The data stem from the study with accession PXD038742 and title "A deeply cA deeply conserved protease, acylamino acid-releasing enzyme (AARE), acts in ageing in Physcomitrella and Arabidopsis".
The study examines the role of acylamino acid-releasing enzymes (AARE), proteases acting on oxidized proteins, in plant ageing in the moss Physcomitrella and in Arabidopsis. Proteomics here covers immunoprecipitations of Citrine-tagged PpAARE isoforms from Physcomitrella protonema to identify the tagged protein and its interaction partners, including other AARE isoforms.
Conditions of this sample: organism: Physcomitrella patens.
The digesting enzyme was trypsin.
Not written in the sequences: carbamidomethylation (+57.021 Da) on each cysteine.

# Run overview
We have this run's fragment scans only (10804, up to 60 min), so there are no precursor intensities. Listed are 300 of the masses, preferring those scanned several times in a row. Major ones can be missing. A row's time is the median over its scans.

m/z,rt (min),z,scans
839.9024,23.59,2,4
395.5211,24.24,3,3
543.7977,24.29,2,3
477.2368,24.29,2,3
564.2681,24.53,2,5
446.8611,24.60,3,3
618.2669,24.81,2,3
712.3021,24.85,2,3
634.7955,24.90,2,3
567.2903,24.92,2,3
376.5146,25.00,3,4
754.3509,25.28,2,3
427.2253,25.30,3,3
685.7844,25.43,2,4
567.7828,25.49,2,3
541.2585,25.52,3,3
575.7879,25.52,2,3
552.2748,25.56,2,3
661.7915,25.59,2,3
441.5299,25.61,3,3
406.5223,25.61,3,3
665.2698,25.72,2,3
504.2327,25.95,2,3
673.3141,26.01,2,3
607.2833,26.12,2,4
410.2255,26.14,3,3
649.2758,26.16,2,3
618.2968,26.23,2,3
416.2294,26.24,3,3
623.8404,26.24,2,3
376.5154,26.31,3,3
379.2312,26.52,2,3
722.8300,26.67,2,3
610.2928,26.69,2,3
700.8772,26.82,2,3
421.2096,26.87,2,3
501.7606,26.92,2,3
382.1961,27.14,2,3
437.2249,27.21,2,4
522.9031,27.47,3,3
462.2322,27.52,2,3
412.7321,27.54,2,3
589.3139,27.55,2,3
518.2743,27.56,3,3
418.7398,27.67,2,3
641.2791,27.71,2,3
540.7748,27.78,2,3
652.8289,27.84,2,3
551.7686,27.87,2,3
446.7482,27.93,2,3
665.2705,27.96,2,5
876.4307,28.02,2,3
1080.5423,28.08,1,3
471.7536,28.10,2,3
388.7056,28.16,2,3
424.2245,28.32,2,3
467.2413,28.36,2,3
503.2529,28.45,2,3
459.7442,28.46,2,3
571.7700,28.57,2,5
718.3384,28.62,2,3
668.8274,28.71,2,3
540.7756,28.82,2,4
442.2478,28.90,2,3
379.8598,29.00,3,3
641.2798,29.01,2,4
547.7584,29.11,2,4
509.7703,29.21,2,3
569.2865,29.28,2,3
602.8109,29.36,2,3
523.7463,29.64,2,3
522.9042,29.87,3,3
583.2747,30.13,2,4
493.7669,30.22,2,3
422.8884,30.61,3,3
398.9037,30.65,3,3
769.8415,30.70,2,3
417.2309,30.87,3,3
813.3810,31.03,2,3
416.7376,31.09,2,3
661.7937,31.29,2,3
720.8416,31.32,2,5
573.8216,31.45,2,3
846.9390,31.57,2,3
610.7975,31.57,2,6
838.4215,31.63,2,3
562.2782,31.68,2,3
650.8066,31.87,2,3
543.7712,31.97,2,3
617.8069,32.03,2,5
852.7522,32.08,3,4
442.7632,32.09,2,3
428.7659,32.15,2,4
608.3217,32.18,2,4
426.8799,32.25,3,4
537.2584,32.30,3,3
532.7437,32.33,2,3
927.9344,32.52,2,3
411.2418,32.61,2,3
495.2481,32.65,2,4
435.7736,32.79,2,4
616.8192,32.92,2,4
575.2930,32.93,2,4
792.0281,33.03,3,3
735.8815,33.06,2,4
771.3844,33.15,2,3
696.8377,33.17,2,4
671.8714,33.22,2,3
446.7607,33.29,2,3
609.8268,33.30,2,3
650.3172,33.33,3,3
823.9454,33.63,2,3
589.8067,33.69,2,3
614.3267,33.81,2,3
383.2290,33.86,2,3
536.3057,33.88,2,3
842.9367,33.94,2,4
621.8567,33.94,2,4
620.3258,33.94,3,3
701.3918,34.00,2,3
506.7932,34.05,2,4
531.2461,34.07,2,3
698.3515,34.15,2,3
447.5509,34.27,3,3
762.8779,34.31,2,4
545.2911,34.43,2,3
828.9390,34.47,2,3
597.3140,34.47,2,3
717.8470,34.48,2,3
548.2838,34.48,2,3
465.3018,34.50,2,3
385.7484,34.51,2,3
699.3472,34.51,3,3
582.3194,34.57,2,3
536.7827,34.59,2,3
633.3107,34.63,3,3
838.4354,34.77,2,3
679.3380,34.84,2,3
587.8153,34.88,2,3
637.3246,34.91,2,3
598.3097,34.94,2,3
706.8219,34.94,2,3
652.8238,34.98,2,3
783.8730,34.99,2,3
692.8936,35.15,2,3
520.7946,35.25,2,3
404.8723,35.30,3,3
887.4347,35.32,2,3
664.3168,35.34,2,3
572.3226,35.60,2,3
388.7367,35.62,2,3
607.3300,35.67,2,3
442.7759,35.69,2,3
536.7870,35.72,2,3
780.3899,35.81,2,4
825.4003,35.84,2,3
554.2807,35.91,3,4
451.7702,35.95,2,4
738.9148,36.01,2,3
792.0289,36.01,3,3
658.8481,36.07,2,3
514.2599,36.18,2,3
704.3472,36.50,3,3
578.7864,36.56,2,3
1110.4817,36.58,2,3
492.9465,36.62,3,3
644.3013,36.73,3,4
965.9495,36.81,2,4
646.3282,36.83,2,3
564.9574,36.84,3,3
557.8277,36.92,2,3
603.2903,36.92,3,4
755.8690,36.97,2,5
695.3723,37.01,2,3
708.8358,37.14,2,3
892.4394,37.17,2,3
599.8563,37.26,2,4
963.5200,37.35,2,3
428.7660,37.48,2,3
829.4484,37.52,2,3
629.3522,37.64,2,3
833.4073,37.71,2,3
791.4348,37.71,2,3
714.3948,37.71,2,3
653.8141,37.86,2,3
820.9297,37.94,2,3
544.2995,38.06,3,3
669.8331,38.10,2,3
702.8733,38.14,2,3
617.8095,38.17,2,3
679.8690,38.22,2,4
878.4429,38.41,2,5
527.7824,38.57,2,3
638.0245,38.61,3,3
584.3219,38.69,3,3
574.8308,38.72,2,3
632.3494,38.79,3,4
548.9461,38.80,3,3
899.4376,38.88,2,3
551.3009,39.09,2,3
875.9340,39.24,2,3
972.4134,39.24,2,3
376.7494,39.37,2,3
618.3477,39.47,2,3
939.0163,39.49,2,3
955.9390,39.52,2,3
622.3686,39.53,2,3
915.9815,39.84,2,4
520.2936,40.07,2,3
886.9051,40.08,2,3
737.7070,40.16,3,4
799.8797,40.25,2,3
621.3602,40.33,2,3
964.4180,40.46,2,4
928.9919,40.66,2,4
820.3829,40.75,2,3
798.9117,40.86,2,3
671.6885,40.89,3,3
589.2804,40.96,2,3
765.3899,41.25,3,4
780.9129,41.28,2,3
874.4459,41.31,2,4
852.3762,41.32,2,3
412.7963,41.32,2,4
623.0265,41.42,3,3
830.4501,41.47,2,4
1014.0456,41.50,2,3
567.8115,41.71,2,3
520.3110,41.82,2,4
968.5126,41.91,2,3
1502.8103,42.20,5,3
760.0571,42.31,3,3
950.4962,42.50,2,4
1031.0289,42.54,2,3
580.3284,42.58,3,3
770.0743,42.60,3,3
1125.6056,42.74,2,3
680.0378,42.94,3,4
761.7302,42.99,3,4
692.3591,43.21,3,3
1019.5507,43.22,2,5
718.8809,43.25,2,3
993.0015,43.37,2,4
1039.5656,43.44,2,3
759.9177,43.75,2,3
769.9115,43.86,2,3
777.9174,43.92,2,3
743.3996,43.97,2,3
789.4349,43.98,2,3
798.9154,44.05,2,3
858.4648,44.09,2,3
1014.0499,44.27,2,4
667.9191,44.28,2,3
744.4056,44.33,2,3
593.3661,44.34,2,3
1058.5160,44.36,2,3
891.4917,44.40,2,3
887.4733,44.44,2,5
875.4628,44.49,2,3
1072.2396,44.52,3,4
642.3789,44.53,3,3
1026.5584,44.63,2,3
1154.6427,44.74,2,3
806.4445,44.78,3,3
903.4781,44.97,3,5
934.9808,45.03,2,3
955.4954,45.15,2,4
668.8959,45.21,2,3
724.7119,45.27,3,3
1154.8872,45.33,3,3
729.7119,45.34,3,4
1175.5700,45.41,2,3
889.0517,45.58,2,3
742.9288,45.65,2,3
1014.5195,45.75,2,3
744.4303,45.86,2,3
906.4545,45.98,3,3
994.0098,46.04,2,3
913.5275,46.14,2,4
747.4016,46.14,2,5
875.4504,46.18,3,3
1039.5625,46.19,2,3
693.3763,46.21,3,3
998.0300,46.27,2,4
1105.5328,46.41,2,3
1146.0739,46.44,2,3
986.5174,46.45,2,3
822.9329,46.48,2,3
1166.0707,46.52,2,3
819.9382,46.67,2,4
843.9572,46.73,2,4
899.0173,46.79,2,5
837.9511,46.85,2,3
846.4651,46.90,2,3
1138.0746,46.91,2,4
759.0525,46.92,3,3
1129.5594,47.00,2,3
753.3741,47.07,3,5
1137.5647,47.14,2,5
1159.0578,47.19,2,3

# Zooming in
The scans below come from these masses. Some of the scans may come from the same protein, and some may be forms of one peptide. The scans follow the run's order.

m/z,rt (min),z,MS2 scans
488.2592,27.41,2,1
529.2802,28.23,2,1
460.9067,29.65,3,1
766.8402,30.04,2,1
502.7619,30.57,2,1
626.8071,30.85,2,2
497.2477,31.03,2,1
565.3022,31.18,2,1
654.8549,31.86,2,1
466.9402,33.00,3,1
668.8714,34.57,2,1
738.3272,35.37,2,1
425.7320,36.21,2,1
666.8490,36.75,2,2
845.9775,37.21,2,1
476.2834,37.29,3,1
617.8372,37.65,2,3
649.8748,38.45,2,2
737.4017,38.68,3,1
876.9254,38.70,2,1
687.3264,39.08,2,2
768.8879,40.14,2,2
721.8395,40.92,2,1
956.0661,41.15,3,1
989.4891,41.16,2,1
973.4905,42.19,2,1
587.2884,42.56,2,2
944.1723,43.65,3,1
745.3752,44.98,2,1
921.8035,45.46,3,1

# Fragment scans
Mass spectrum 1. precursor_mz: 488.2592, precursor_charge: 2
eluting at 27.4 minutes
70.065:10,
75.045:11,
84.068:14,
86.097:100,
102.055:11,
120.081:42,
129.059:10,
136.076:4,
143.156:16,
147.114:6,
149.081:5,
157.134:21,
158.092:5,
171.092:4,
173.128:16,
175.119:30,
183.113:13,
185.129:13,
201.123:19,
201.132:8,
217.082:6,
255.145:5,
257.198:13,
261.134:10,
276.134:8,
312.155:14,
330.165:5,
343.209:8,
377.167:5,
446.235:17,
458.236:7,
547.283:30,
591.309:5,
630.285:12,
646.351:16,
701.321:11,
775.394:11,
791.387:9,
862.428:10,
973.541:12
Identified fragments:
| m/z | ion |
|---|---|
| 175.119 | y1 |
| 446.235 | y4 |
| 547.283 | y5 |
| 646.351 | y6 |
| 775.394 | y7 |
| 862.428 | y8 |
| 201.123 | b2 |
| 330.165 | b3 |
| 158.092 | y1-NH3 |
| 183.113 | b2-H2O |
| 312.155 | b3-H2O |
| 173.128 | a2 |
| 217.082 | internal SE |
| 86.097 | Imm-L/I |
| 102.055 | Imm-E |
Top hit: ISEVTGVDR (secure)
Protein: Transcription factor Pur-alpha 1 (PHYPA_021646, A0A2K1J2P9, Physcomitrium patens)

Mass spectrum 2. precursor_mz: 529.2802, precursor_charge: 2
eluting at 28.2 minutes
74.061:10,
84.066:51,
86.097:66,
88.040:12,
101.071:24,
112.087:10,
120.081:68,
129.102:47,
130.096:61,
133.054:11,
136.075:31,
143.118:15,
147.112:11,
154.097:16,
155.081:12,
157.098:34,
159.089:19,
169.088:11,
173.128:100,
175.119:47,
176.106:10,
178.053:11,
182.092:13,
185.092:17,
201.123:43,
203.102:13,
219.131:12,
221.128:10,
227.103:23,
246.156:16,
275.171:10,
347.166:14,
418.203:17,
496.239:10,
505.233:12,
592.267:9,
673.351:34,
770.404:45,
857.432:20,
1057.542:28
Identified fragments:
| m/z | ion |
|---|---|
| 147.112 | y1 |
| 275.171 | y3 |
| 673.351 | y7 |
| 770.404 | y8 |
| 857.432 | y9 |
| 201.123 | b2 |
| 129.102 | y1-H2O |
| 74.061 | a1 |
| 173.128 | a2 |
| 496.239 | internal PPSVD |
| 88.040 | Imm-D |
Top hit: TVSPPSVDAGK (secure)
Protein: Uncharacterized protein (LOC112281501, A9TQC3, Physcomitrium patens)

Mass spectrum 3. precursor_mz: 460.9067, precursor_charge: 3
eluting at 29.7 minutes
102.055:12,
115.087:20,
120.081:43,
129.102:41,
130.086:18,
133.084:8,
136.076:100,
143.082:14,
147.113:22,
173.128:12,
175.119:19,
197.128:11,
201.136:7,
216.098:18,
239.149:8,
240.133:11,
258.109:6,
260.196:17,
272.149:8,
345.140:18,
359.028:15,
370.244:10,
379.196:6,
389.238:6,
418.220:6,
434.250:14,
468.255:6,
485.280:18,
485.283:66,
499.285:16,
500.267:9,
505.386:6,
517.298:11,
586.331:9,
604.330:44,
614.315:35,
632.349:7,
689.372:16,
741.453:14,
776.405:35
Identified fragments:
| m/z | ion |
|---|---|
| 147.113 | y1 |
| 260.196 | y2 |
| 389.238 | y3 |
| 517.298 | y4 |
| 604.330 | y5 |
| 370.244 | b3 |
| 499.285 | b4 |
| 614.315 | b5 |
| 129.102 | y1-H2O |
| 130.086 | y1-NH3 |
| 500.267 | y4-NH3 |
| 239.149 | b2-H2O |
| 240.133 | b2-NH3 |
| 120.081 | b2-H2O++ |
| 216.098 | internal SQ |
| 258.109 | internal QE |
| 345.140 | internal SQE |
| 102.055 | Imm-E |
| 136.076 | Imm-Y |
Top hit: KQIEDYSQEIK (secure)
Protein: ATP synthase subunit alpha, chloroplastic (atpA, Q6YXK3, Physcomitrium patens)

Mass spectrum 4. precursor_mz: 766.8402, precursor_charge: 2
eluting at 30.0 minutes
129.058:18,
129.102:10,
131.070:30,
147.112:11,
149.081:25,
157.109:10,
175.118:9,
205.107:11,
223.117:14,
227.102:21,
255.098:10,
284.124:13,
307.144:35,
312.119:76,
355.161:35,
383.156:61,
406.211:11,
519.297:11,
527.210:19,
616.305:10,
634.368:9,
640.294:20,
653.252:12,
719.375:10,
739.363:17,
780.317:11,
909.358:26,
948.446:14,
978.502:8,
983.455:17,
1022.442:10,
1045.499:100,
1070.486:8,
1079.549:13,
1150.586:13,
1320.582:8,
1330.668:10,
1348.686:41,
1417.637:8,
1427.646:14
Identified fragments:
| m/z | ion |
|---|---|
| 147.112 | y1 |
| 307.144 | y2 |
| 406.211 | y3 |
| 519.297 | y4 |
| 719.375 | y6 |
| 948.446 | y9 |
| 1045.499 | y10 |
| 129.102 | y1-H2O |
| 527.210 | internal PGGDAE |
Top hit: (+42.01)-MENAPGGDAELVCK (secure)
Protein: Transcription factor Pur-alpha 1 (PHYPA_021646, A0A2K1J2P9, Physcomitrium patens)
Further peaks fit a co-eluting peptide: ALPTATNETPKAYR (2+), giving y1 175.118, y5 634.368, y8 978.502, y9 1079.549, y10 1150.586, y12 1348.686

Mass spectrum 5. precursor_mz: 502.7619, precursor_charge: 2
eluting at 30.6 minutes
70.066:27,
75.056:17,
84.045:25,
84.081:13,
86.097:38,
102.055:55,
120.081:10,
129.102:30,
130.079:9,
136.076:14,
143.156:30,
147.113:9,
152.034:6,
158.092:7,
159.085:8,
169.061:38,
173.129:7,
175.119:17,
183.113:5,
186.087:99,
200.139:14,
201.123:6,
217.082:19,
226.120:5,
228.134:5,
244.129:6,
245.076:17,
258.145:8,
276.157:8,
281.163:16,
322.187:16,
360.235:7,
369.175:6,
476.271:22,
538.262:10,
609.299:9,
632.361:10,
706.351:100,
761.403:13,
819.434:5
Identified fragments:
| m/z | ion |
|---|---|
| 175.119 | y1 |
| 322.187 | y2 |
| 538.262 | y4 |
| 609.299 | y5 |
| 706.351 | y6 |
| 819.434 | y7 |
| 186.087 | b2 |
| 169.061 | b2-NH3 |
| 281.163 | b3-H2O |
| 158.092 | a2 |
| 217.082 | internal SE |
| 70.066 | Imm-P |
| 84.045 | Imm-E-H2O |
| 86.097 | Imm-L/I |
| 102.055 | Imm-E |
| 120.081 | Imm-F |
Top hit: GQIPASEFR (secure)
Protein: ATP synthase subunit alpha, chloroplastic (atpA, Q6YXK3, Physcomitrium patens)

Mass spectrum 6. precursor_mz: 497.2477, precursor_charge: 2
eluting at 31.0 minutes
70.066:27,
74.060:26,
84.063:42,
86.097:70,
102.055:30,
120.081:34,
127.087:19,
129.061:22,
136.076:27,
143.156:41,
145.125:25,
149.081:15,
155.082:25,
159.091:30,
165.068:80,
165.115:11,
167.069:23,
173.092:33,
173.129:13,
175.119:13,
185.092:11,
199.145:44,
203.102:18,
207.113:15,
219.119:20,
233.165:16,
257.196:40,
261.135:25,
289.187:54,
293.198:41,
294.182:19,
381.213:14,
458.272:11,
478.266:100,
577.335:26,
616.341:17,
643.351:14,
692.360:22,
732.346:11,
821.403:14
Identified fragments: none made
Top hit: unknown

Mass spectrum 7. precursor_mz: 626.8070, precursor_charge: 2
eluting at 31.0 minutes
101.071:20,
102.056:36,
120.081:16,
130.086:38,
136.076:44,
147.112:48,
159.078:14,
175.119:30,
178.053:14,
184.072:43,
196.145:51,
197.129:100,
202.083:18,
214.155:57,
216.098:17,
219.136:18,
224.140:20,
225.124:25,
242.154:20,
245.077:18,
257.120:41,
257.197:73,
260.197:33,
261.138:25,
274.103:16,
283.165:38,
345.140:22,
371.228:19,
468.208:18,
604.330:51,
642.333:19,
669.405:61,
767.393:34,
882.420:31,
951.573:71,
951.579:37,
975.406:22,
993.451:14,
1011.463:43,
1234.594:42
Against scan 3, the neutral mass is about 128.10 Da lighter. The peaks in common include scan 3's y1, y2 and y5.
Identified fragments:
| m/z | ion |
|---|---|
| 147.112 | y1 |
| 260.197 | y2 |
| 604.330 | y5 |
| 767.393 | y6 |
| 882.420 | y7 |
| 1011.463 | y8 |
| 130.086 | y1-NH3 |
| 371.228 | y3-H2O |
| 993.451 | y8-H2O |
| 224.140 | b2-H2O |
| 225.124 | b2-NH3 |
| 468.208 | b4-H2O |
| 975.406 | b8-H2O |
| 101.071 | a1 |
| 214.155 | a2 |
| 345.140 | internal SQE |
| 102.056 | Imm-E |
| 136.076 | Imm-Y |
Top hit: QIEDYSQEIK (secure)
Protein: ATP synthase subunit alpha, chloroplastic (atpA, Q6YXK3, Physcomitrium patens)

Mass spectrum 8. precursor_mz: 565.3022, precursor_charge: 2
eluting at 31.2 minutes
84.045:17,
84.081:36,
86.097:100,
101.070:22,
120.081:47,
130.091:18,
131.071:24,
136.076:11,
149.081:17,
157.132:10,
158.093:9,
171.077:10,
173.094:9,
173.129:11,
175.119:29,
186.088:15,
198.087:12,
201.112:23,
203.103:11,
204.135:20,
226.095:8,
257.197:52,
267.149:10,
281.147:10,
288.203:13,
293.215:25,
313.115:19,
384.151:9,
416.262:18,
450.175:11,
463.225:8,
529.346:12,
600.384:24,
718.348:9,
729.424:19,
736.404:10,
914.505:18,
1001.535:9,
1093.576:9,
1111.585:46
Identified fragments:
| m/z | ion |
|---|---|
| 175.119 | y1 |
| 416.262 | y3 |
| 529.346 | y4 |
| 600.384 | y5 |
| 729.424 | y6 |
| 914.505 | y9 |
| 1001.535 | y10 |
| 158.093 | y1-NH3 |
| 198.087 | b2-H2O |
| 313.115 | b4-NH3 |
| 384.151 | b5-NH3 |
| 101.070 | a1 |
| 186.088 | internal GGA |
| 84.045 | Imm-E-H2O |
| 86.097 | Imm-L/I |
Top hit: QSGGAEAILQR (secure)
Protein: Uncharacterized protein (LOC112275020, A0A2K1INU2, Physcomitrium patens)

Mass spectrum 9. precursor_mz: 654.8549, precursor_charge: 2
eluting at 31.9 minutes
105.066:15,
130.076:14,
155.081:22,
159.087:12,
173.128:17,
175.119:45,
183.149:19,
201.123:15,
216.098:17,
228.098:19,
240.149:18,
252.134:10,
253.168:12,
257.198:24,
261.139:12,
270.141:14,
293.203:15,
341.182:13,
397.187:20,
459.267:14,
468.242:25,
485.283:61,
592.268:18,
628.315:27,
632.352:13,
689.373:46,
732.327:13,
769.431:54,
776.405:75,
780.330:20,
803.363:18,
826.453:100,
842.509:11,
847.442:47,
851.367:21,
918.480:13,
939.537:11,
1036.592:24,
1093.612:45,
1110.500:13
Identified fragments:
| m/z | ion |
|---|---|
| 175.119 | y1 |
| 459.267 | y4 |
| 769.431 | y7 |
| 826.453 | y8 |
| 939.537 | y9 |
| 1036.592 | y10 |
| 1093.612 | y11 |
| 216.098 | b2 |
Top hit: SQGPIGPNVANVR (secure)
Protein: Transcription factor Pur-alpha 1 (PHYPA_021646, A0A2K1J2P9, Physcomitrium patens)

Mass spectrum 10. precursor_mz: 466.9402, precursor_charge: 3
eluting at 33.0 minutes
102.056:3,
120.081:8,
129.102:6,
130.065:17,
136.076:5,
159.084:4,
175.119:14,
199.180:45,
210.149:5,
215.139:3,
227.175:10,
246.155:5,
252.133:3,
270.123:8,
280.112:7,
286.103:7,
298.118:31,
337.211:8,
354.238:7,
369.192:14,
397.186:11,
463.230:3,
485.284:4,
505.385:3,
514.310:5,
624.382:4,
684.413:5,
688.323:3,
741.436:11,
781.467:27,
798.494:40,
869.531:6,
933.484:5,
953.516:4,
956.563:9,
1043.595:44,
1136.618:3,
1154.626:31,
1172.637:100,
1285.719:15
Identified fragments:
| m/z | ion |
|---|---|
| 175.119 | y1 |
| 798.494 | y7 |
| 869.531 | y8 |
| 956.563 | y9 |
| 1043.595 | y10 |
| 1172.637 | y11 |
| 1285.719 | y12 |
| 227.175 | b2 |
| 514.310 | y4-NH3 |
| 684.413 | y6-NH3 |
| 781.467 | y7-NH3 |
| 1154.626 | y11-H2O |
| 199.180 | a2 |
| 624.382 | internal PGIISR |
| 102.056 | Imm-E |
Top hit: LIESSAPGIISRR (secure)
Protein: ATP synthase subunit alpha, chloroplastic (atpA, Q6YXK3, Physcomitrium patens)

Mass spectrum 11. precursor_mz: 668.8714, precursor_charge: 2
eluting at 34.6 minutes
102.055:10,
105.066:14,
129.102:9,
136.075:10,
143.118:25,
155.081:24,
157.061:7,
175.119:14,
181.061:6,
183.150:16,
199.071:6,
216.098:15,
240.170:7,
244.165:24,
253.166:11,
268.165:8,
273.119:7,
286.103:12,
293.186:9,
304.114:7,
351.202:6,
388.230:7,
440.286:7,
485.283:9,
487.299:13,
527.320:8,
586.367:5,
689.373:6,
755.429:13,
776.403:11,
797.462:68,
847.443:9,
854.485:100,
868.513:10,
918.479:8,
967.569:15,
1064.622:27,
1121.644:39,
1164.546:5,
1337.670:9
Identified fragments:
| m/z | ion |
|---|---|
| 175.119 | y1 |
| 388.230 | y3 |
| 487.299 | y4 |
| 586.367 | y5 |
| 797.462 | y7 |
| 854.485 | y8 |
| 967.569 | y9 |
| 1064.622 | y10 |
| 1121.644 | y11 |
| 216.098 | b2 |
| 273.119 | b3 |
| 199.071 | b2-NH3 |
| 155.081 | internal GP |
| 268.165 | internal GPI |
Top hit: SQGPIGPNVVNVR (secure)
Protein: a variant or close relative of Transcription factor Pur-alpha 1 (PHYPA_021646, A0A2K1J2P9, Physcomitrium patens)

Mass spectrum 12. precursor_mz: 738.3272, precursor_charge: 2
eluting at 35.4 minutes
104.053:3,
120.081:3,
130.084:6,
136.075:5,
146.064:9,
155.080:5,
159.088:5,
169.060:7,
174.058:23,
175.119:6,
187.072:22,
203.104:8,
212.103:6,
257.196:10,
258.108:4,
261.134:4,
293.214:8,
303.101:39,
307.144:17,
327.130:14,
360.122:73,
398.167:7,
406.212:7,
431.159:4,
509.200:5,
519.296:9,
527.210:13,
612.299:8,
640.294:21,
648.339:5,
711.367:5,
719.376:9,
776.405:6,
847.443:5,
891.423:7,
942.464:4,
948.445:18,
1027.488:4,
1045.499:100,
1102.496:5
Identified fragments:
| m/z | ion |
|---|---|
| 307.144 | y2 |
| 406.212 | y3 |
| 519.296 | y4 |
| 648.339 | y5 |
| 719.376 | y6 |
| 891.423 | y8 |
| 948.445 | y9 |
| 1045.499 | y10 |
| 174.058 | b1 |
| 303.101 | b2 |
| 360.122 | b3 |
| 431.159 | b4 |
| 130.084 | y1-NH3 |
| 1027.488 | y10-H2O |
| 146.064 | a1 |
| 155.080 | internal PG |
| 169.060 | internal EG-H2O |
| 187.072 | internal EG |
| 212.103 | internal PGG |
| 258.108 | internal EGA |
| 327.130 | internal PGGD |
| 398.167 | internal PGGDA |
| 527.210 | internal PGGDAE |
| 104.053 | Imm-M |
Top hit: (+42.01)-MEGAPGGDAELVCK (secure)
Protein: a variant or close relative of Transcription factor Pur-alpha 1 (PHYPA_021646, A0A2K1J2P9, Physcomitrium patens)

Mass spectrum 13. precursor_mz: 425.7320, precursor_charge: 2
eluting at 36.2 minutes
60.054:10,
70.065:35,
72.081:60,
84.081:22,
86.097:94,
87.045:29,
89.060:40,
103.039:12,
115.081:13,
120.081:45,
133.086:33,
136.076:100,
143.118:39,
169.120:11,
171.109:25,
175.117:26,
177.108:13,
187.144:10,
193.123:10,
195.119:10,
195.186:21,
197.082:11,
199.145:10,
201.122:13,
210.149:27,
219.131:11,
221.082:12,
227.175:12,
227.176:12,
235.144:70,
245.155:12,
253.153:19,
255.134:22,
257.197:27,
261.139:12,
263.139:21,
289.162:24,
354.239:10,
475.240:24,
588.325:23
Identified fragments:
| m/z | ion |
|---|---|
| 175.117 | y1 |
| 289.162 | y3 |
| 475.240 | y4 |
| 588.325 | y5 |
| 263.139 | b2 |
| 235.144 | a2 |
| 72.081 | Imm-V |
| 86.097 | Imm-L/I |
| 136.076 | Imm-Y |
Top hit: YVLWGGR (secure)
Protein: Protoporphyrinogen oxidase (LOC112286442, A0A2K1LAX3, Physcomitrium patens)

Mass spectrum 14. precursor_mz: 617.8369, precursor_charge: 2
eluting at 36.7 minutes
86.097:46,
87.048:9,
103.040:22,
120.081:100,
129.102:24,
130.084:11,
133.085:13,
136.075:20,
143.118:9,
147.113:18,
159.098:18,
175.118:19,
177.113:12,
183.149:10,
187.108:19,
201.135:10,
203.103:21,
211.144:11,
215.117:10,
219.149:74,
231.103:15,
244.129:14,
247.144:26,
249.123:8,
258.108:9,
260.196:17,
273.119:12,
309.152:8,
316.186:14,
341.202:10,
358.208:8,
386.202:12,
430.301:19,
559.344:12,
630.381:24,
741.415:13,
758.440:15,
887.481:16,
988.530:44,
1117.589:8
Identified fragments:
| m/z | ion |
|---|---|
| 147.113 | y1 |
| 260.196 | y2 |
| 430.301 | y4 |
| 559.344 | y5 |
| 630.381 | y6 |
| 758.440 | y7 |
| 887.481 | y8 |
| 988.530 | y9 |
| 247.144 | b2 |
| 129.102 | y1-H2O |
| 130.084 | y1-NH3 |
| 741.415 | y7-NH3 |
| 1117.589 | y10-H2O |
| 219.149 | a2 |
| 249.123 | internal FT |
| 258.108 | internal EQ |
| 86.097 | Imm-L/I |
| 120.081 | Imm-F |
Top hit: VFTEQAEGILK (secure)
Protein: ATP synthase subunit alpha, chloroplastic (atpA, Q6YXK3, Physcomitrium patens)

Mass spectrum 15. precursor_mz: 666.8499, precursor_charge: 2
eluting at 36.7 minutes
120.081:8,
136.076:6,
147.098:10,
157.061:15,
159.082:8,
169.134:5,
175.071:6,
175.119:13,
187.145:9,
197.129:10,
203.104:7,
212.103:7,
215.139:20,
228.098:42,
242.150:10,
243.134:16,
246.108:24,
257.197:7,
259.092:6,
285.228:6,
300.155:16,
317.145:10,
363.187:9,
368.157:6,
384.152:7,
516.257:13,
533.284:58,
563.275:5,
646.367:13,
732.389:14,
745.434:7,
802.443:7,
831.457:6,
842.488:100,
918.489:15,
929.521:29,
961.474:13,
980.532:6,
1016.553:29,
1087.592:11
Identified fragments:
| m/z | ion |
|---|---|
| 175.119 | y1 |
| 533.284 | y4 |
| 646.367 | y5 |
| 745.434 | y6 |
| 842.488 | y7 |
| 929.521 | y8 |
| 1016.553 | y9 |
| 1087.592 | y10 |
| 175.071 | b2 |
| 246.108 | b3 |
| 317.145 | b4 |
| 516.257 | y4-NH3 |
| 157.061 | b2-H2O |
| 228.098 | b3-H2O |
| 169.134 | internal PV-CO |
| 197.129 | internal PV |
| 212.103 | internal PN |
| 120.081 | Imm-F |
Top hit: SSAASSPVIPNFR (secure)
Protein: Uncharacterized protein (LOC112291540, A9TKY9, Physcomitrium patens)
Further peaks fit a co-eluting peptide: LEGLSVAQAVSEK (2+), giving b2 243.134, b3 300.155, y3 363.187, y7 732.389, y8 831.457, y9 918.489

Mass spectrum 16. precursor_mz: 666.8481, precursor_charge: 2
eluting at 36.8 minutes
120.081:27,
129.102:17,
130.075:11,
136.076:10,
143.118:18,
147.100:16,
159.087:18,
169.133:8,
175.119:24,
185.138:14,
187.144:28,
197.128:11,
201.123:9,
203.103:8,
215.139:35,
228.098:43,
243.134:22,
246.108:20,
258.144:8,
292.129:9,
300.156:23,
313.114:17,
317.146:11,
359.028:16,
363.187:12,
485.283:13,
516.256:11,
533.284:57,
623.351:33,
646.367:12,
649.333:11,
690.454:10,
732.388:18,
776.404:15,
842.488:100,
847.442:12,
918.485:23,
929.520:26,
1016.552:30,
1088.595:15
Same precursor as scan 15 and at about the same time. Shared peaks include scan 15's b3, b4, y1, y4, y5, y7, y8 and y9.
Identified fragments:
| m/z | ion |
|---|---|
| 175.119 | y1 |
| 533.284 | y4 |
| 646.367 | y5 |
| 842.488 | y7 |
| 929.520 | y8 |
| 1016.552 | y9 |
| 246.108 | b3 |
| 317.146 | b4 |
| 516.256 | y4-NH3 |
| 228.098 | b3-H2O |
| 169.133 | internal PV-CO |
| 197.128 | internal PV |
| 120.081 | Imm-F |
Top hit: SSAASSPVIPNFR (secure)
Protein: Uncharacterized protein (LOC112291540, A9TKY9, Physcomitrium patens)
Further peaks fit a co-eluting peptide: LEGLSVAQAVSEK (2+), giving b2 243.134, b3 300.156, y3 363.187, y7 732.388, y9 918.485, y11 1088.595

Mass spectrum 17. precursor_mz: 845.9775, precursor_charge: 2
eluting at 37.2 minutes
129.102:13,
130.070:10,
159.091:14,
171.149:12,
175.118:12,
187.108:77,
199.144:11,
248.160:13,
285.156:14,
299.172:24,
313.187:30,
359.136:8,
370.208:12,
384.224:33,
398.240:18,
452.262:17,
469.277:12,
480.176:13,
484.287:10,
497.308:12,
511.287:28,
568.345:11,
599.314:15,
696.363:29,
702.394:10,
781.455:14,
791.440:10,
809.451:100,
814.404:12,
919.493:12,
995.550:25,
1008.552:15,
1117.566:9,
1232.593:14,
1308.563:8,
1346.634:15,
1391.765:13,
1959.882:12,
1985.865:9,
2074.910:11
Identified fragments:
| m/z | ion |
|---|---|
| 187.108 | y2 |
| 995.550 | y10 |
| 199.144 | b2 |
| 313.187 | b3 |
| 384.224 | b4 |
| 497.308 | b5 |
| 568.345 | b6 |
| 1391.765 | b14 |
| 171.149 | a2 |
| 285.156 | internal VNA |
| 299.172 | internal NAL |
| 370.208 | internal NALA |
| 398.240 | internal VNAL |
| 511.287 | internal PIDGK |
Top hit: VVNALAQPIDGKGQIPA (secure)
Protein: ATP synthase subunit alpha, chloroplastic (atpA, Q6YXK3, Physcomitrium patens)

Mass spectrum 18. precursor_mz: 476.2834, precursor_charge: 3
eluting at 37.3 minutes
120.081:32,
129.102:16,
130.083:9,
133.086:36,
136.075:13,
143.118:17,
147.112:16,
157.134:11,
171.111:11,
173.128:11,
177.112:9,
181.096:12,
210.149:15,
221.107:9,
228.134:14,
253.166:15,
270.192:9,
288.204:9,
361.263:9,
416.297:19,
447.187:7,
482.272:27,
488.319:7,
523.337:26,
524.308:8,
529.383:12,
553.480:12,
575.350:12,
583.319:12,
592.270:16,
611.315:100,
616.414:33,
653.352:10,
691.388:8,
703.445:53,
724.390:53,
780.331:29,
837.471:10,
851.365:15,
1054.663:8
Identified fragments:
| m/z | ion |
|---|---|
| 147.112 | y1 |
| 416.297 | y3 |
| 529.383 | y4 |
| 616.414 | y5 |
| 703.445 | y6 |
| 270.192 | b2 |
| 482.272 | b4 |
| 611.315 | b5 |
| 129.102 | y1-H2O |
| 253.166 | b2-NH3 |
| 583.319 | a5 |
Top hit: IRPDEISSIIRK (secure)
Protein: ATP synthase subunit alpha, chloroplastic (atpA, Q6YXK3, Physcomitrium patens)

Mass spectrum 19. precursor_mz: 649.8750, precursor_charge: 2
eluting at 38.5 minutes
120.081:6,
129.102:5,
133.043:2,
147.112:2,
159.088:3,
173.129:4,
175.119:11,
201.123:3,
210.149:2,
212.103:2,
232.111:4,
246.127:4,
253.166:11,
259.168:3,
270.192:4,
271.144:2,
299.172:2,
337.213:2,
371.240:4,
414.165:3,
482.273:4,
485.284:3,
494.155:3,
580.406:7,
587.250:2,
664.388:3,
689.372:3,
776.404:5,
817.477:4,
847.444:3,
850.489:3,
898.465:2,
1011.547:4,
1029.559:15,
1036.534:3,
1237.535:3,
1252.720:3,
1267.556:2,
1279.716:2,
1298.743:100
Identified fragments:
| m/z | ion |
|---|---|
| 175.119 | y1 |
| 817.477 | y7 |
| 1029.559 | y9 |
| 270.192 | b2 |
| 482.273 | b4 |
| 898.465 | b8 |
| 1011.547 | b9 |
| 253.166 | b2-NH3 |
| 1298.743 | p |
Top hit: IRPDEISSIIR (secure)
Protein: ATP synthase subunit alpha, chloroplastic (atpA, Q6YXK3, Physcomitrium patens)

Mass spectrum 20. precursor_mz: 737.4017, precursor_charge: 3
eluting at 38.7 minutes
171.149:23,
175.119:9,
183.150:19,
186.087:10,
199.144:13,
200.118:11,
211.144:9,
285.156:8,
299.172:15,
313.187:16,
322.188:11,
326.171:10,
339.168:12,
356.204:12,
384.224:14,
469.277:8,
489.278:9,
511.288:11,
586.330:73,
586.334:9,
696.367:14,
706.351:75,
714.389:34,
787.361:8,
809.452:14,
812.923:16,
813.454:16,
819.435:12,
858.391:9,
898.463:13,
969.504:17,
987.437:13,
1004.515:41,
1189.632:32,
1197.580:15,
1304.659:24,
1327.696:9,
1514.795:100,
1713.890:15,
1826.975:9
Relative to scan 17, the neutral mass is about 519.24 Da heavier. The peaks in common include that scan's b2, b3 and b4. Moved by the same mass: scan 17's y2 to 706.351 (y6 here), y10 to 1514.795 (y14 here).
Identified fragments:
| m/z | ion |
|---|---|
| 175.119 | y1 |
| 322.188 | y2 |
| 706.351 | y6 |
| 819.435 | y7 |
| 1004.515 | y9 |
| 1189.632 | y11 |
| 1304.659 | y12 |
| 1514.795 | y14 |
| 1713.890 | y16 |
| 1826.975 | y17 |
| 199.144 | b2 |
| 313.187 | b3 |
| 384.224 | b4 |
| 812.923 | y15-H2O++ |
| 171.149 | a2 |
| 183.150 | internal PI-CO |
| 186.087 | internal NA |
| 211.144 | internal PI |
| 285.156 | internal VNA |
| 299.172 | internal NAL |
| 326.171 | internal PID |
| 511.288 | internal PIDGK |
Top hit: VVNALAQPIDGKGQIPASEFR (secure)
Protein: ATP synthase subunit alpha, chloroplastic (atpA, Q6YXK3, Physcomitrium patens)

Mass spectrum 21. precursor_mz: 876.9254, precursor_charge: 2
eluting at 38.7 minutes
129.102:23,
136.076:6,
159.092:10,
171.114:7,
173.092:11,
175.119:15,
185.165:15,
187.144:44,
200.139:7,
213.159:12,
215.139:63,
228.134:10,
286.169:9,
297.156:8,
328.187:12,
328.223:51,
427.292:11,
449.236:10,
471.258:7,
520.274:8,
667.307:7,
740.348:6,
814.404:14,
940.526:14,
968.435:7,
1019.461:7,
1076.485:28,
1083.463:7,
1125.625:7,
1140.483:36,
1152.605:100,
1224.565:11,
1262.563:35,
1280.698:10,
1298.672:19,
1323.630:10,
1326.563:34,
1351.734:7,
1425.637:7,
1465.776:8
Identified fragments:
| m/z | ion |
|---|---|
| 449.236 | y5 |
| 520.274 | y6 |
| 667.307 | y7 |
| 968.435 | y10 |
| 1083.463 | y11 |
| 1140.483 | y12 |
| 1326.563 | y13 |
| 1425.637 | y14 |
| 215.139 | b2 |
| 328.223 | b3 |
| 427.292 | b4 |
| 129.102 | y1-H2O |
| 1019.461 | y11-CH4SO |
| 1076.485 | y12-CH4SO |
| 1262.563 | y13-CH4SO |
| 187.144 | a2 |
| 173.092 | internal TA |
| 185.165 | internal LV-CO |
| 213.159 | internal LV |
| 159.092 | Imm-W |
Top hit: TILVWGDTAEM(+15.99)AGGTSK (secure)
Protein: pectinesterase (LOC112296037, A0A2K1IXQ5, Physcomitrium patens)

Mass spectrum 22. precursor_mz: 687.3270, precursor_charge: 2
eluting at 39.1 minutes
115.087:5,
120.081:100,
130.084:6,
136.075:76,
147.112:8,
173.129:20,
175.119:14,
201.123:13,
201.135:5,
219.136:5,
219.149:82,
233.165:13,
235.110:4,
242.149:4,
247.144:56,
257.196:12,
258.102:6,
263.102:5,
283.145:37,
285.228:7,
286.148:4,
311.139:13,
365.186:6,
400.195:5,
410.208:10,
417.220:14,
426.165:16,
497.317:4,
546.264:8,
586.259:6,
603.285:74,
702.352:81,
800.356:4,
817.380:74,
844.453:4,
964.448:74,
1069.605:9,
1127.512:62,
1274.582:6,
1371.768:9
Identified fragments:
| m/z | ion |
|---|---|
| 175.119 | y1 |
| 417.220 | y3 |
| 546.264 | y4 |
| 603.285 | y5 |
| 702.352 | y6 |
| 817.380 | y7 |
| 964.448 | y8 |
| 1127.512 | y9 |
| 1274.582 | y10 |
| 247.144 | b2 |
| 410.208 | b3 |
| 286.148 | y2-NH3 |
| 400.195 | y3-NH3 |
| 586.259 | y5-NH3 |
| 800.356 | y7-NH3 |
| 219.149 | a2 |
| 235.110 | internal FD-CO |
| 263.102 | internal FD |
| 283.145 | internal FY-CO |
| 311.139 | internal FY |
| 426.165 | internal YFD |
| 120.081 | Imm-F |
| 136.075 | Imm-Y |
Top hit: VFYFDVGENQR (secure)
Protein: Transcription factor Pur-alpha 1 (PHYPA_021646, A0A2K1J2P9, Physcomitrium patens)

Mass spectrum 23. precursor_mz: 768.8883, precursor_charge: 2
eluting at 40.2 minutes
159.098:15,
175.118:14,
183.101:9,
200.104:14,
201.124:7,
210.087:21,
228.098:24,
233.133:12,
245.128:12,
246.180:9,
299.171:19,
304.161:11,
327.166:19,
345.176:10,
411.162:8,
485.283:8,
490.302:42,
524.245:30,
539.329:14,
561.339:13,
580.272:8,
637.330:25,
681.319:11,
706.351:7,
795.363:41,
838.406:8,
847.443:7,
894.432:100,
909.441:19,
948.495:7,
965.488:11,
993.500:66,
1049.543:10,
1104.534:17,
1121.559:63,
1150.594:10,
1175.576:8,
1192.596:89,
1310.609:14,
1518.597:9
Identified fragments:
| m/z | ion |
|---|---|
| 175.118 | y1 |
| 304.161 | y2 |
| 580.272 | y4 |
| 681.319 | y5 |
| 795.363 | y6 |
| 894.432 | y7 |
| 993.500 | y8 |
| 1121.559 | y9 |
| 1192.596 | y10 |
| 345.176 | b4 |
| 1104.534 | y9-NH3 |
| 1175.576 | y10-NH3 |
| 637.330 | y11-H2O++ |
| 228.098 | b3-H2O |
| 327.166 | b4-H2O |
| 200.104 | internal AQ |
| 299.171 | internal VAQ |
Top hit: ASSVAQVVNTFEER (secure)
Protein: ATP synthase subunit alpha, chloroplastic (atpA, Q6YXK3, Physcomitrium patens)

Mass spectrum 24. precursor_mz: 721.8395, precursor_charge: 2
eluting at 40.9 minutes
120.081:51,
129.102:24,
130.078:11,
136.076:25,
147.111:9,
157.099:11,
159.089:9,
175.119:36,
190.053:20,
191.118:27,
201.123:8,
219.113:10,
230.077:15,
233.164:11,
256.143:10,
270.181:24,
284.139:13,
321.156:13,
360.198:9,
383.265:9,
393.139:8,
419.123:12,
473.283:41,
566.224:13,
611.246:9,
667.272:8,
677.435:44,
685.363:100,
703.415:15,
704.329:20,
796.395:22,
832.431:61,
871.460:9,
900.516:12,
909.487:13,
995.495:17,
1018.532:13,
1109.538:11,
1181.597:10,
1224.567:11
Identified fragments:
| m/z | ion |
|---|---|
| 175.119 | y1 |
| 360.198 | y3 |
| 473.283 | y4 |
| 685.363 | y6 |
| 832.431 | y7 |
| 995.495 | y8 |
| 1109.538 | y9 |
| 1224.567 | y10 |
| 219.113 | b2 |
| 611.246 | b5 |
| 191.118 | a2 |
| 230.077 | internal DN |
| 393.139 | internal DNY |
| 120.081 | Imm-F |
| 136.076 | Imm-Y |
Top hit: AFDNYFPDIANR (secure)
Protein: 30S ribosomal protein S9, chloroplastic (LOC112280903, A0A2K1KME2, Physcomitrium patens)

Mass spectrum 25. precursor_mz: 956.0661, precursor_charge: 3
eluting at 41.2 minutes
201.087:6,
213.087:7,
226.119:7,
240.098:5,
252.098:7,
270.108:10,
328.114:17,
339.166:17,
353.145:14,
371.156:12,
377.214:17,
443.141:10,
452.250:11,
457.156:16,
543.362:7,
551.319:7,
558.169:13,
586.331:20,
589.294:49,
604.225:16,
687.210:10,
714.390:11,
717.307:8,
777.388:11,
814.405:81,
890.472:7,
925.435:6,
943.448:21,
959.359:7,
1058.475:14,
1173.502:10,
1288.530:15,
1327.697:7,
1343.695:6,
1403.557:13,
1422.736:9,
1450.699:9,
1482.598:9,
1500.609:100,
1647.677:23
Identified fragments:
| m/z | ion |
|---|---|
| 377.214 | y3 |
| 589.294 | y5 |
| 814.405 | y7 |
| 943.448 | y8 |
| 1058.475 | y9 |
| 1173.502 | y10 |
| 1288.530 | y11 |
| 1403.557 | y12 |
| 1500.609 | y13 |
| 1647.677 | y14 |
| 201.087 | b2 |
| 959.359 | b9 |
| 925.435 | y8-H2O |
| 1482.598 | y13-H2O |
| 270.108 | b3-H2O |
| 371.156 | b4-H2O |
| 213.087 | internal PD |
| 226.119 | internal PQ |
| 328.114 | internal PDD |
| 443.141 | internal PDDD |
| 457.156 | internal PDDE |
| 558.169 | internal PDDDD |
| 604.225 | internal PDDEF |
| 687.210 | internal PDDDDE |
| 717.307 | internal PDDEFL |
Top hit: (+42.01)-ASSTNPDDEFLFPDDDDEPQPDTTR (secure)
Protein: Uncharacterized protein (LOC112291540, A9TKY9, Physcomitrium patens)

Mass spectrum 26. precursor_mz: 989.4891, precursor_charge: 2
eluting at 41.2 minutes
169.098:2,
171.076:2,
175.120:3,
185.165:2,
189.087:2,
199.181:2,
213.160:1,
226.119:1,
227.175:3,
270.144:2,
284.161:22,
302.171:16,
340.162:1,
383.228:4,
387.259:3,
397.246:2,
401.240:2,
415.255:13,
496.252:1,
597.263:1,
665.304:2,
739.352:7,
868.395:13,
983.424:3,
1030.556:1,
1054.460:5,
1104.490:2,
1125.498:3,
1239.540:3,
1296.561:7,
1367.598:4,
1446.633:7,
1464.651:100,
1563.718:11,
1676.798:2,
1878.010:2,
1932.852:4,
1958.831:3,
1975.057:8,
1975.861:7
Identified fragments:
| m/z | ion |
|---|---|
| 175.120 | y1 |
| 496.252 | y4 |
| 739.352 | y6 |
| 868.395 | y7 |
| 983.424 | y8 |
| 1054.460 | y9 |
| 1125.498 | y10 |
| 1239.540 | y11 |
| 1296.561 | y12 |
| 1367.598 | y13 |
| 1464.651 | y14 |
| 1563.718 | y15 |
| 1676.798 | y16 |
| 189.087 | b2 |
| 302.171 | b3 |
| 415.255 | b4 |
| 665.304 | y5-NH3 |
| 1446.633 | y14-H2O |
| 171.076 | b2-H2O |
| 284.161 | b3-H2O |
| 397.246 | b4-H2O |
| 387.259 | a4 |
| 169.098 | internal PA |
| 185.165 | internal IV-CO |
| 199.181 | internal II-CO |
| 213.160 | internal IV |
| 226.119 | internal PAG |
| 227.175 | internal II |
| 340.162 | internal PAGN |
Top hit: STIIVPAGNAADEGWSSFR (secure)
Protein: a variant or close relative of Transcription factor Pur-alpha 1 (PHYPA_021646, A0A2K1J2P9, Physcomitrium patens)

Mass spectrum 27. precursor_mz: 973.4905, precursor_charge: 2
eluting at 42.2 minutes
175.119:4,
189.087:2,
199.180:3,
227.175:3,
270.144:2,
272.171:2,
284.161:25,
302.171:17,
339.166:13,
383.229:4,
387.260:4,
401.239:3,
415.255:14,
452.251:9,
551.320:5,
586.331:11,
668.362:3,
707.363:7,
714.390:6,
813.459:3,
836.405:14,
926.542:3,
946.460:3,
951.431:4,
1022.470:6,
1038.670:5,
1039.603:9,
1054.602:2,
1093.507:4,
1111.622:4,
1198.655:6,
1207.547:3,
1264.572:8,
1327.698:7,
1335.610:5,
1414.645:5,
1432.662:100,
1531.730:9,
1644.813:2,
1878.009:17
Identified fragments:
| m/z | ion |
|---|---|
| 175.119 | y1 |
| 707.363 | y6 |
| 836.405 | y7 |
| 951.431 | y8 |
| 1022.470 | y9 |
| 1093.507 | y10 |
| 1207.547 | y11 |
| 1264.572 | y12 |
| 1335.610 | y13 |
| 1432.662 | y14 |
| 1531.730 | y15 |
| 1644.813 | y16 |
| 189.087 | b2 |
| 302.171 | b3 |
| 415.255 | b4 |
| 1414.645 | y14-H2O |
| 284.161 | b3-H2O |
| 387.260 | a4 |
| 199.180 | internal II-CO |
| 227.175 | internal II |
Top hit: STIIVPAGNAADEGWAAFR (secure)
Protein: Transcription factor Pur-alpha 1 (PHYPA_021646, A0A2K1J2P9, Physcomitrium patens)

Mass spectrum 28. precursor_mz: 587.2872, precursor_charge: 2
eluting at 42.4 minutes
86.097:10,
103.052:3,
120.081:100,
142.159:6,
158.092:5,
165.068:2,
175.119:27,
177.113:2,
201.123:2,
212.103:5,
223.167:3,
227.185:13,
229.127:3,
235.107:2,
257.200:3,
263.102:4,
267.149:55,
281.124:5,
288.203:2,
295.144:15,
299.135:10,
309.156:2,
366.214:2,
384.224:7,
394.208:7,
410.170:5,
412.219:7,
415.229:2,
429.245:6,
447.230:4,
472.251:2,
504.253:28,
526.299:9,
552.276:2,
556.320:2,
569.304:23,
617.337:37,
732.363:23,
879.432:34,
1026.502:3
Identified fragments:
| m/z | ion |
|---|---|
| 175.119 | y1 |
| 447.230 | y4 |
| 504.253 | y5 |
| 617.337 | y6 |
| 732.363 | y7 |
| 879.432 | y8 |
| 1026.502 | y9 |
| 295.144 | b2 |
| 158.092 | y1-NH3 |
| 229.127 | y2-NH3 |
| 267.149 | a2 |
| 235.107 | internal FD-CO |
| 263.102 | internal FD |
| 410.170 | internal FFD |
| 86.097 | Imm-L/I |
| 120.081 | Imm-F |
Top hit: FFFDLGSNAR (secure)
Protein: Transcription factor Pur-alpha 1 (PHYPA_021646, A0A2K1J2P9, Physcomitrium patens)

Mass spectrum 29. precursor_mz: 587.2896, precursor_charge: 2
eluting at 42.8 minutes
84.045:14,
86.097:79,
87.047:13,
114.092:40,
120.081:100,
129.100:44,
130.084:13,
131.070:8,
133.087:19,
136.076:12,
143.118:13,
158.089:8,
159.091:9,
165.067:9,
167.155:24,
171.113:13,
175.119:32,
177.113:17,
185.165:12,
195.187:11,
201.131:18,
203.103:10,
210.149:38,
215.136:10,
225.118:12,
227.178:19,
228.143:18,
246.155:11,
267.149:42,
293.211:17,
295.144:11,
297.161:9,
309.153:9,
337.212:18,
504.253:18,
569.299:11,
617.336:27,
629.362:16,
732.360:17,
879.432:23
The same precursor as scan 28 and at about the same time. Shared peaks include that scan's b2, y1, y5, y6, y7 and y8.
Identified fragments:
| m/z | ion |
|---|---|
| 175.119 | y1 |
| 246.155 | y2 |
| 504.253 | y5 |
| 617.336 | y6 |
| 732.360 | y7 |
| 879.432 | y8 |
| 295.144 | b2 |
| 158.089 | y1-NH3 |
| 267.149 | a2 |
| 143.118 | internal LG-CO |
| 171.113 | internal LG |
| 86.097 | Imm-L/I |
| 120.081 | Imm-F |
Top hit: FFFDLGSNAR (secure)
Protein: Transcription factor Pur-alpha 1 (PHYPA_021646, A0A2K1J2P9, Physcomitrium patens)

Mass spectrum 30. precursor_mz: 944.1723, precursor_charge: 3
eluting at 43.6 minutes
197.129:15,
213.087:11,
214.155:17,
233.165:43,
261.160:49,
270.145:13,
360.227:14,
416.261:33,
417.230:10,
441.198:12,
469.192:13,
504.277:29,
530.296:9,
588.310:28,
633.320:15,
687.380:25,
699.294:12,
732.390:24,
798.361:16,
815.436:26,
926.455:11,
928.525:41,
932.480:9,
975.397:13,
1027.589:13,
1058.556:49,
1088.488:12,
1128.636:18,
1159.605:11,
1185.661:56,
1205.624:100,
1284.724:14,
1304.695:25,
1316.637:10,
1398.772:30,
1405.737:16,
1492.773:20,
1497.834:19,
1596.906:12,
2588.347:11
Identified fragments:
| m/z | ion |
|---|---|
| 416.261 | y4 |
| 588.310 | y6 |
| 687.380 | y7 |
| 815.436 | y8 |
| 928.525 | y9 |
| 1027.589 | y10 |
| 1128.636 | y11 |
| 1185.661 | y12 |
| 1284.724 | y13 |
| 1398.772 | y14 |
| 1497.834 | y15 |
| 1596.906 | y16 |
| 469.192 | b4-NH3 |
| 975.397 | b8-H2O |
| 1088.488 | b9-H2O |
| 1316.637 | b11-NH3 |
| 214.155 | a2 |
Top hit: QIEDYSQEIKVVNVGTVLQVGDGIAR (probable)
Protein: ATP synthase subunit alpha, chloroplastic (atpA, Q6YXK3, Physcomitrium patens)

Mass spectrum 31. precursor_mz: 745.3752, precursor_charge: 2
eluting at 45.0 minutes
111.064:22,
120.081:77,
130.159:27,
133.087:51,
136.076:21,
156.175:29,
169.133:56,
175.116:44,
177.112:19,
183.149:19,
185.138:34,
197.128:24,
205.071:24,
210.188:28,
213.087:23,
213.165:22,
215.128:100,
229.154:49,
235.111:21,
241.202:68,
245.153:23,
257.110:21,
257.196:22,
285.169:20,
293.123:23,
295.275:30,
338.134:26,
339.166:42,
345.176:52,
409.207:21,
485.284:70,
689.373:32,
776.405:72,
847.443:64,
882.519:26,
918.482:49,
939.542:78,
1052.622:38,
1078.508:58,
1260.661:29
Identified fragments: none made
Top hit: none found

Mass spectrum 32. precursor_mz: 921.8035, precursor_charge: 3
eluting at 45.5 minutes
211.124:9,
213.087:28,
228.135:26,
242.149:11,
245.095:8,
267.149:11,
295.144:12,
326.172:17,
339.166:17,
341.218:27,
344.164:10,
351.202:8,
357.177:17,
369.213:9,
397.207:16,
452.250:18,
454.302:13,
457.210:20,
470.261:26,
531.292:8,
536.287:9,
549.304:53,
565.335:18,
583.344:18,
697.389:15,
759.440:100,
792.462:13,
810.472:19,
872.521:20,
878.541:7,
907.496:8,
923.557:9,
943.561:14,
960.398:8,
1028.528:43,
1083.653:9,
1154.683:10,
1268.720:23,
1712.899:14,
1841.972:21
Identified fragments:
| m/z | ion |
|---|---|
| 351.202 | y3 |
| 452.250 | y4 |
| 549.304 | y5 |
| 759.440 | y7 |
| 872.521 | y8 |
| 943.561 | y9 |
| 1268.720 | y12 |
| 295.144 | b2 |
| 536.287 | b4 |
| 531.292 | y5-H2O |
| 267.149 | a2 |
| 326.172 | internal VEP |
| 344.164 | internal PM(+15.99)V |
| 369.213 | internal LPTG |
| 397.207 | internal PDLA |
Top hit: FFIQPM(+15.99)VEDGSVEPDLAIPLPTGFK (probable)
Protein: Uncharacterized protein (LOC112291540, A9TKY9, Physcomitrium patens)

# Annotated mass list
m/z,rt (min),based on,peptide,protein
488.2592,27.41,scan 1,ISEVTGVDR,Transcription factor Pur-alpha 1 (A0A2K1J2P9)
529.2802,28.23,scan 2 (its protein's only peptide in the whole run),TVSPPSVDAGK,Uncharacterized protein (A9TQC3) (rests on one peptide)
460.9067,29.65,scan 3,KQIEDYSQEIK,atpA
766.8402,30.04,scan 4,(+42.01)-MENAPGGDAELVCK,Transcription factor Pur-alpha 1 (A0A2K1J2P9)
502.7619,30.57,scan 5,GQIPASEFR,atpA
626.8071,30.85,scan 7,QIEDYSQEIK,atpA
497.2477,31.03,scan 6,no label,-
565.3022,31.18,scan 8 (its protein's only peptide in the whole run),QSGGAEAILQR,Uncharacterized protein (A0A2K1INU2) (rests on one peptide)
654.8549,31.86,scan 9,SQGPIGPNVANVR,Transcription factor Pur-alpha 1 (A0A2K1J2P9)
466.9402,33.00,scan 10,LIESSAPGIISRR,atpA
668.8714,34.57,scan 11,SQGPIGPNVVNVR,a variant or close relative of Transcription factor Pur-alpha 1 (A0A2K1J2P9)
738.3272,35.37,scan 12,(+42.01)-MEGAPGGDAELVCK,a variant or close relative of Transcription factor Pur-alpha 1 (A0A2K1J2P9)
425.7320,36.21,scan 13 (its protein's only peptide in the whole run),YVLWGGR,Protoporphyrinogen oxidase (A0A2K1LAX3) (rests on one peptide)
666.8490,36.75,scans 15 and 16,SSAASSPVIPNFR,Uncharacterized protein (A9TKY9)
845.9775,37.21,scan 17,VVNALAQPIDGKGQIPA,atpA
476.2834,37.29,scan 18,IRPDEISSIIRK,atpA
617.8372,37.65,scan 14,VFTEQAEGILK,atpA
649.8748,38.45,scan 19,IRPDEISSIIR,atpA
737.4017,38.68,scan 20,VVNALAQPIDGKGQIPASEFR,atpA
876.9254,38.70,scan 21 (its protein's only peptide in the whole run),TILVWGDTAEM(+15.99)AGGTSK,pectinesterase (A0A2K1IXQ5) (rests on one peptide)
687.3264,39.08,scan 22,VFYFDVGENQR,Transcription factor Pur-alpha 1 (A0A2K1J2P9)
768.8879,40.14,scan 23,ASSVAQVVNTFEER,atpA
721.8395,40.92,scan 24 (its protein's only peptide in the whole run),AFDNYFPDIANR,"30S ribosomal protein S9, chloroplastic (A0A2K1KME2) (rests on one peptide)"
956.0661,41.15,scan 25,(+42.01)-ASSTNPDDEFLFPDDDDEPQPDTTR,Uncharacterized protein (A9TKY9)
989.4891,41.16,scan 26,STIIVPAGNAADEGWSSFR,a variant or close relative of Transcription factor Pur-alpha 1 (A0A2K1J2P9)
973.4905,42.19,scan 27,STIIVPAGNAADEGWAAFR,Transcription factor Pur-alpha 1 (A0A2K1J2P9)
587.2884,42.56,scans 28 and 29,FFFDLGSNAR,Transcription factor Pur-alpha 1 (A0A2K1J2P9)
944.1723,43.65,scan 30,QIEDYSQEIKVVNVGTVLQVGDGIAR,atpA
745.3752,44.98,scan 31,no label,-
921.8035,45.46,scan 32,FFIQPM(+15.99)VEDGSVEPDLAIPLPTGFK,Uncharacterized protein (A9TKY9)

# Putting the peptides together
- Scans 1, 4, 9, 11, 12, 22, 26, 27, 28 and 29: 9 peptides of Transcription factor Pur-alpha 1 (PHYPA_021646, A0A2K1J2P9, Physcomitrium patens) or of its close relatives.
- Scans 3, 5, 7, 10, 14, 17, 18, 19, 20, 23 and 30: 11 peptides of ATP synthase subunit alpha, chloroplastic (atpA, Q6YXK3, Physcomitrium patens). These scans cover residues 4-41, 108-141, 203-216 and 481-491 of its 507 residues.
- Scans 15, 16, 25 and 32: 3 peptides of Uncharacterized protein (LOC112291540, A9TKY9, Physcomitrium patens). These scans cover residues 2-39 and 537-561 of its 860 residues.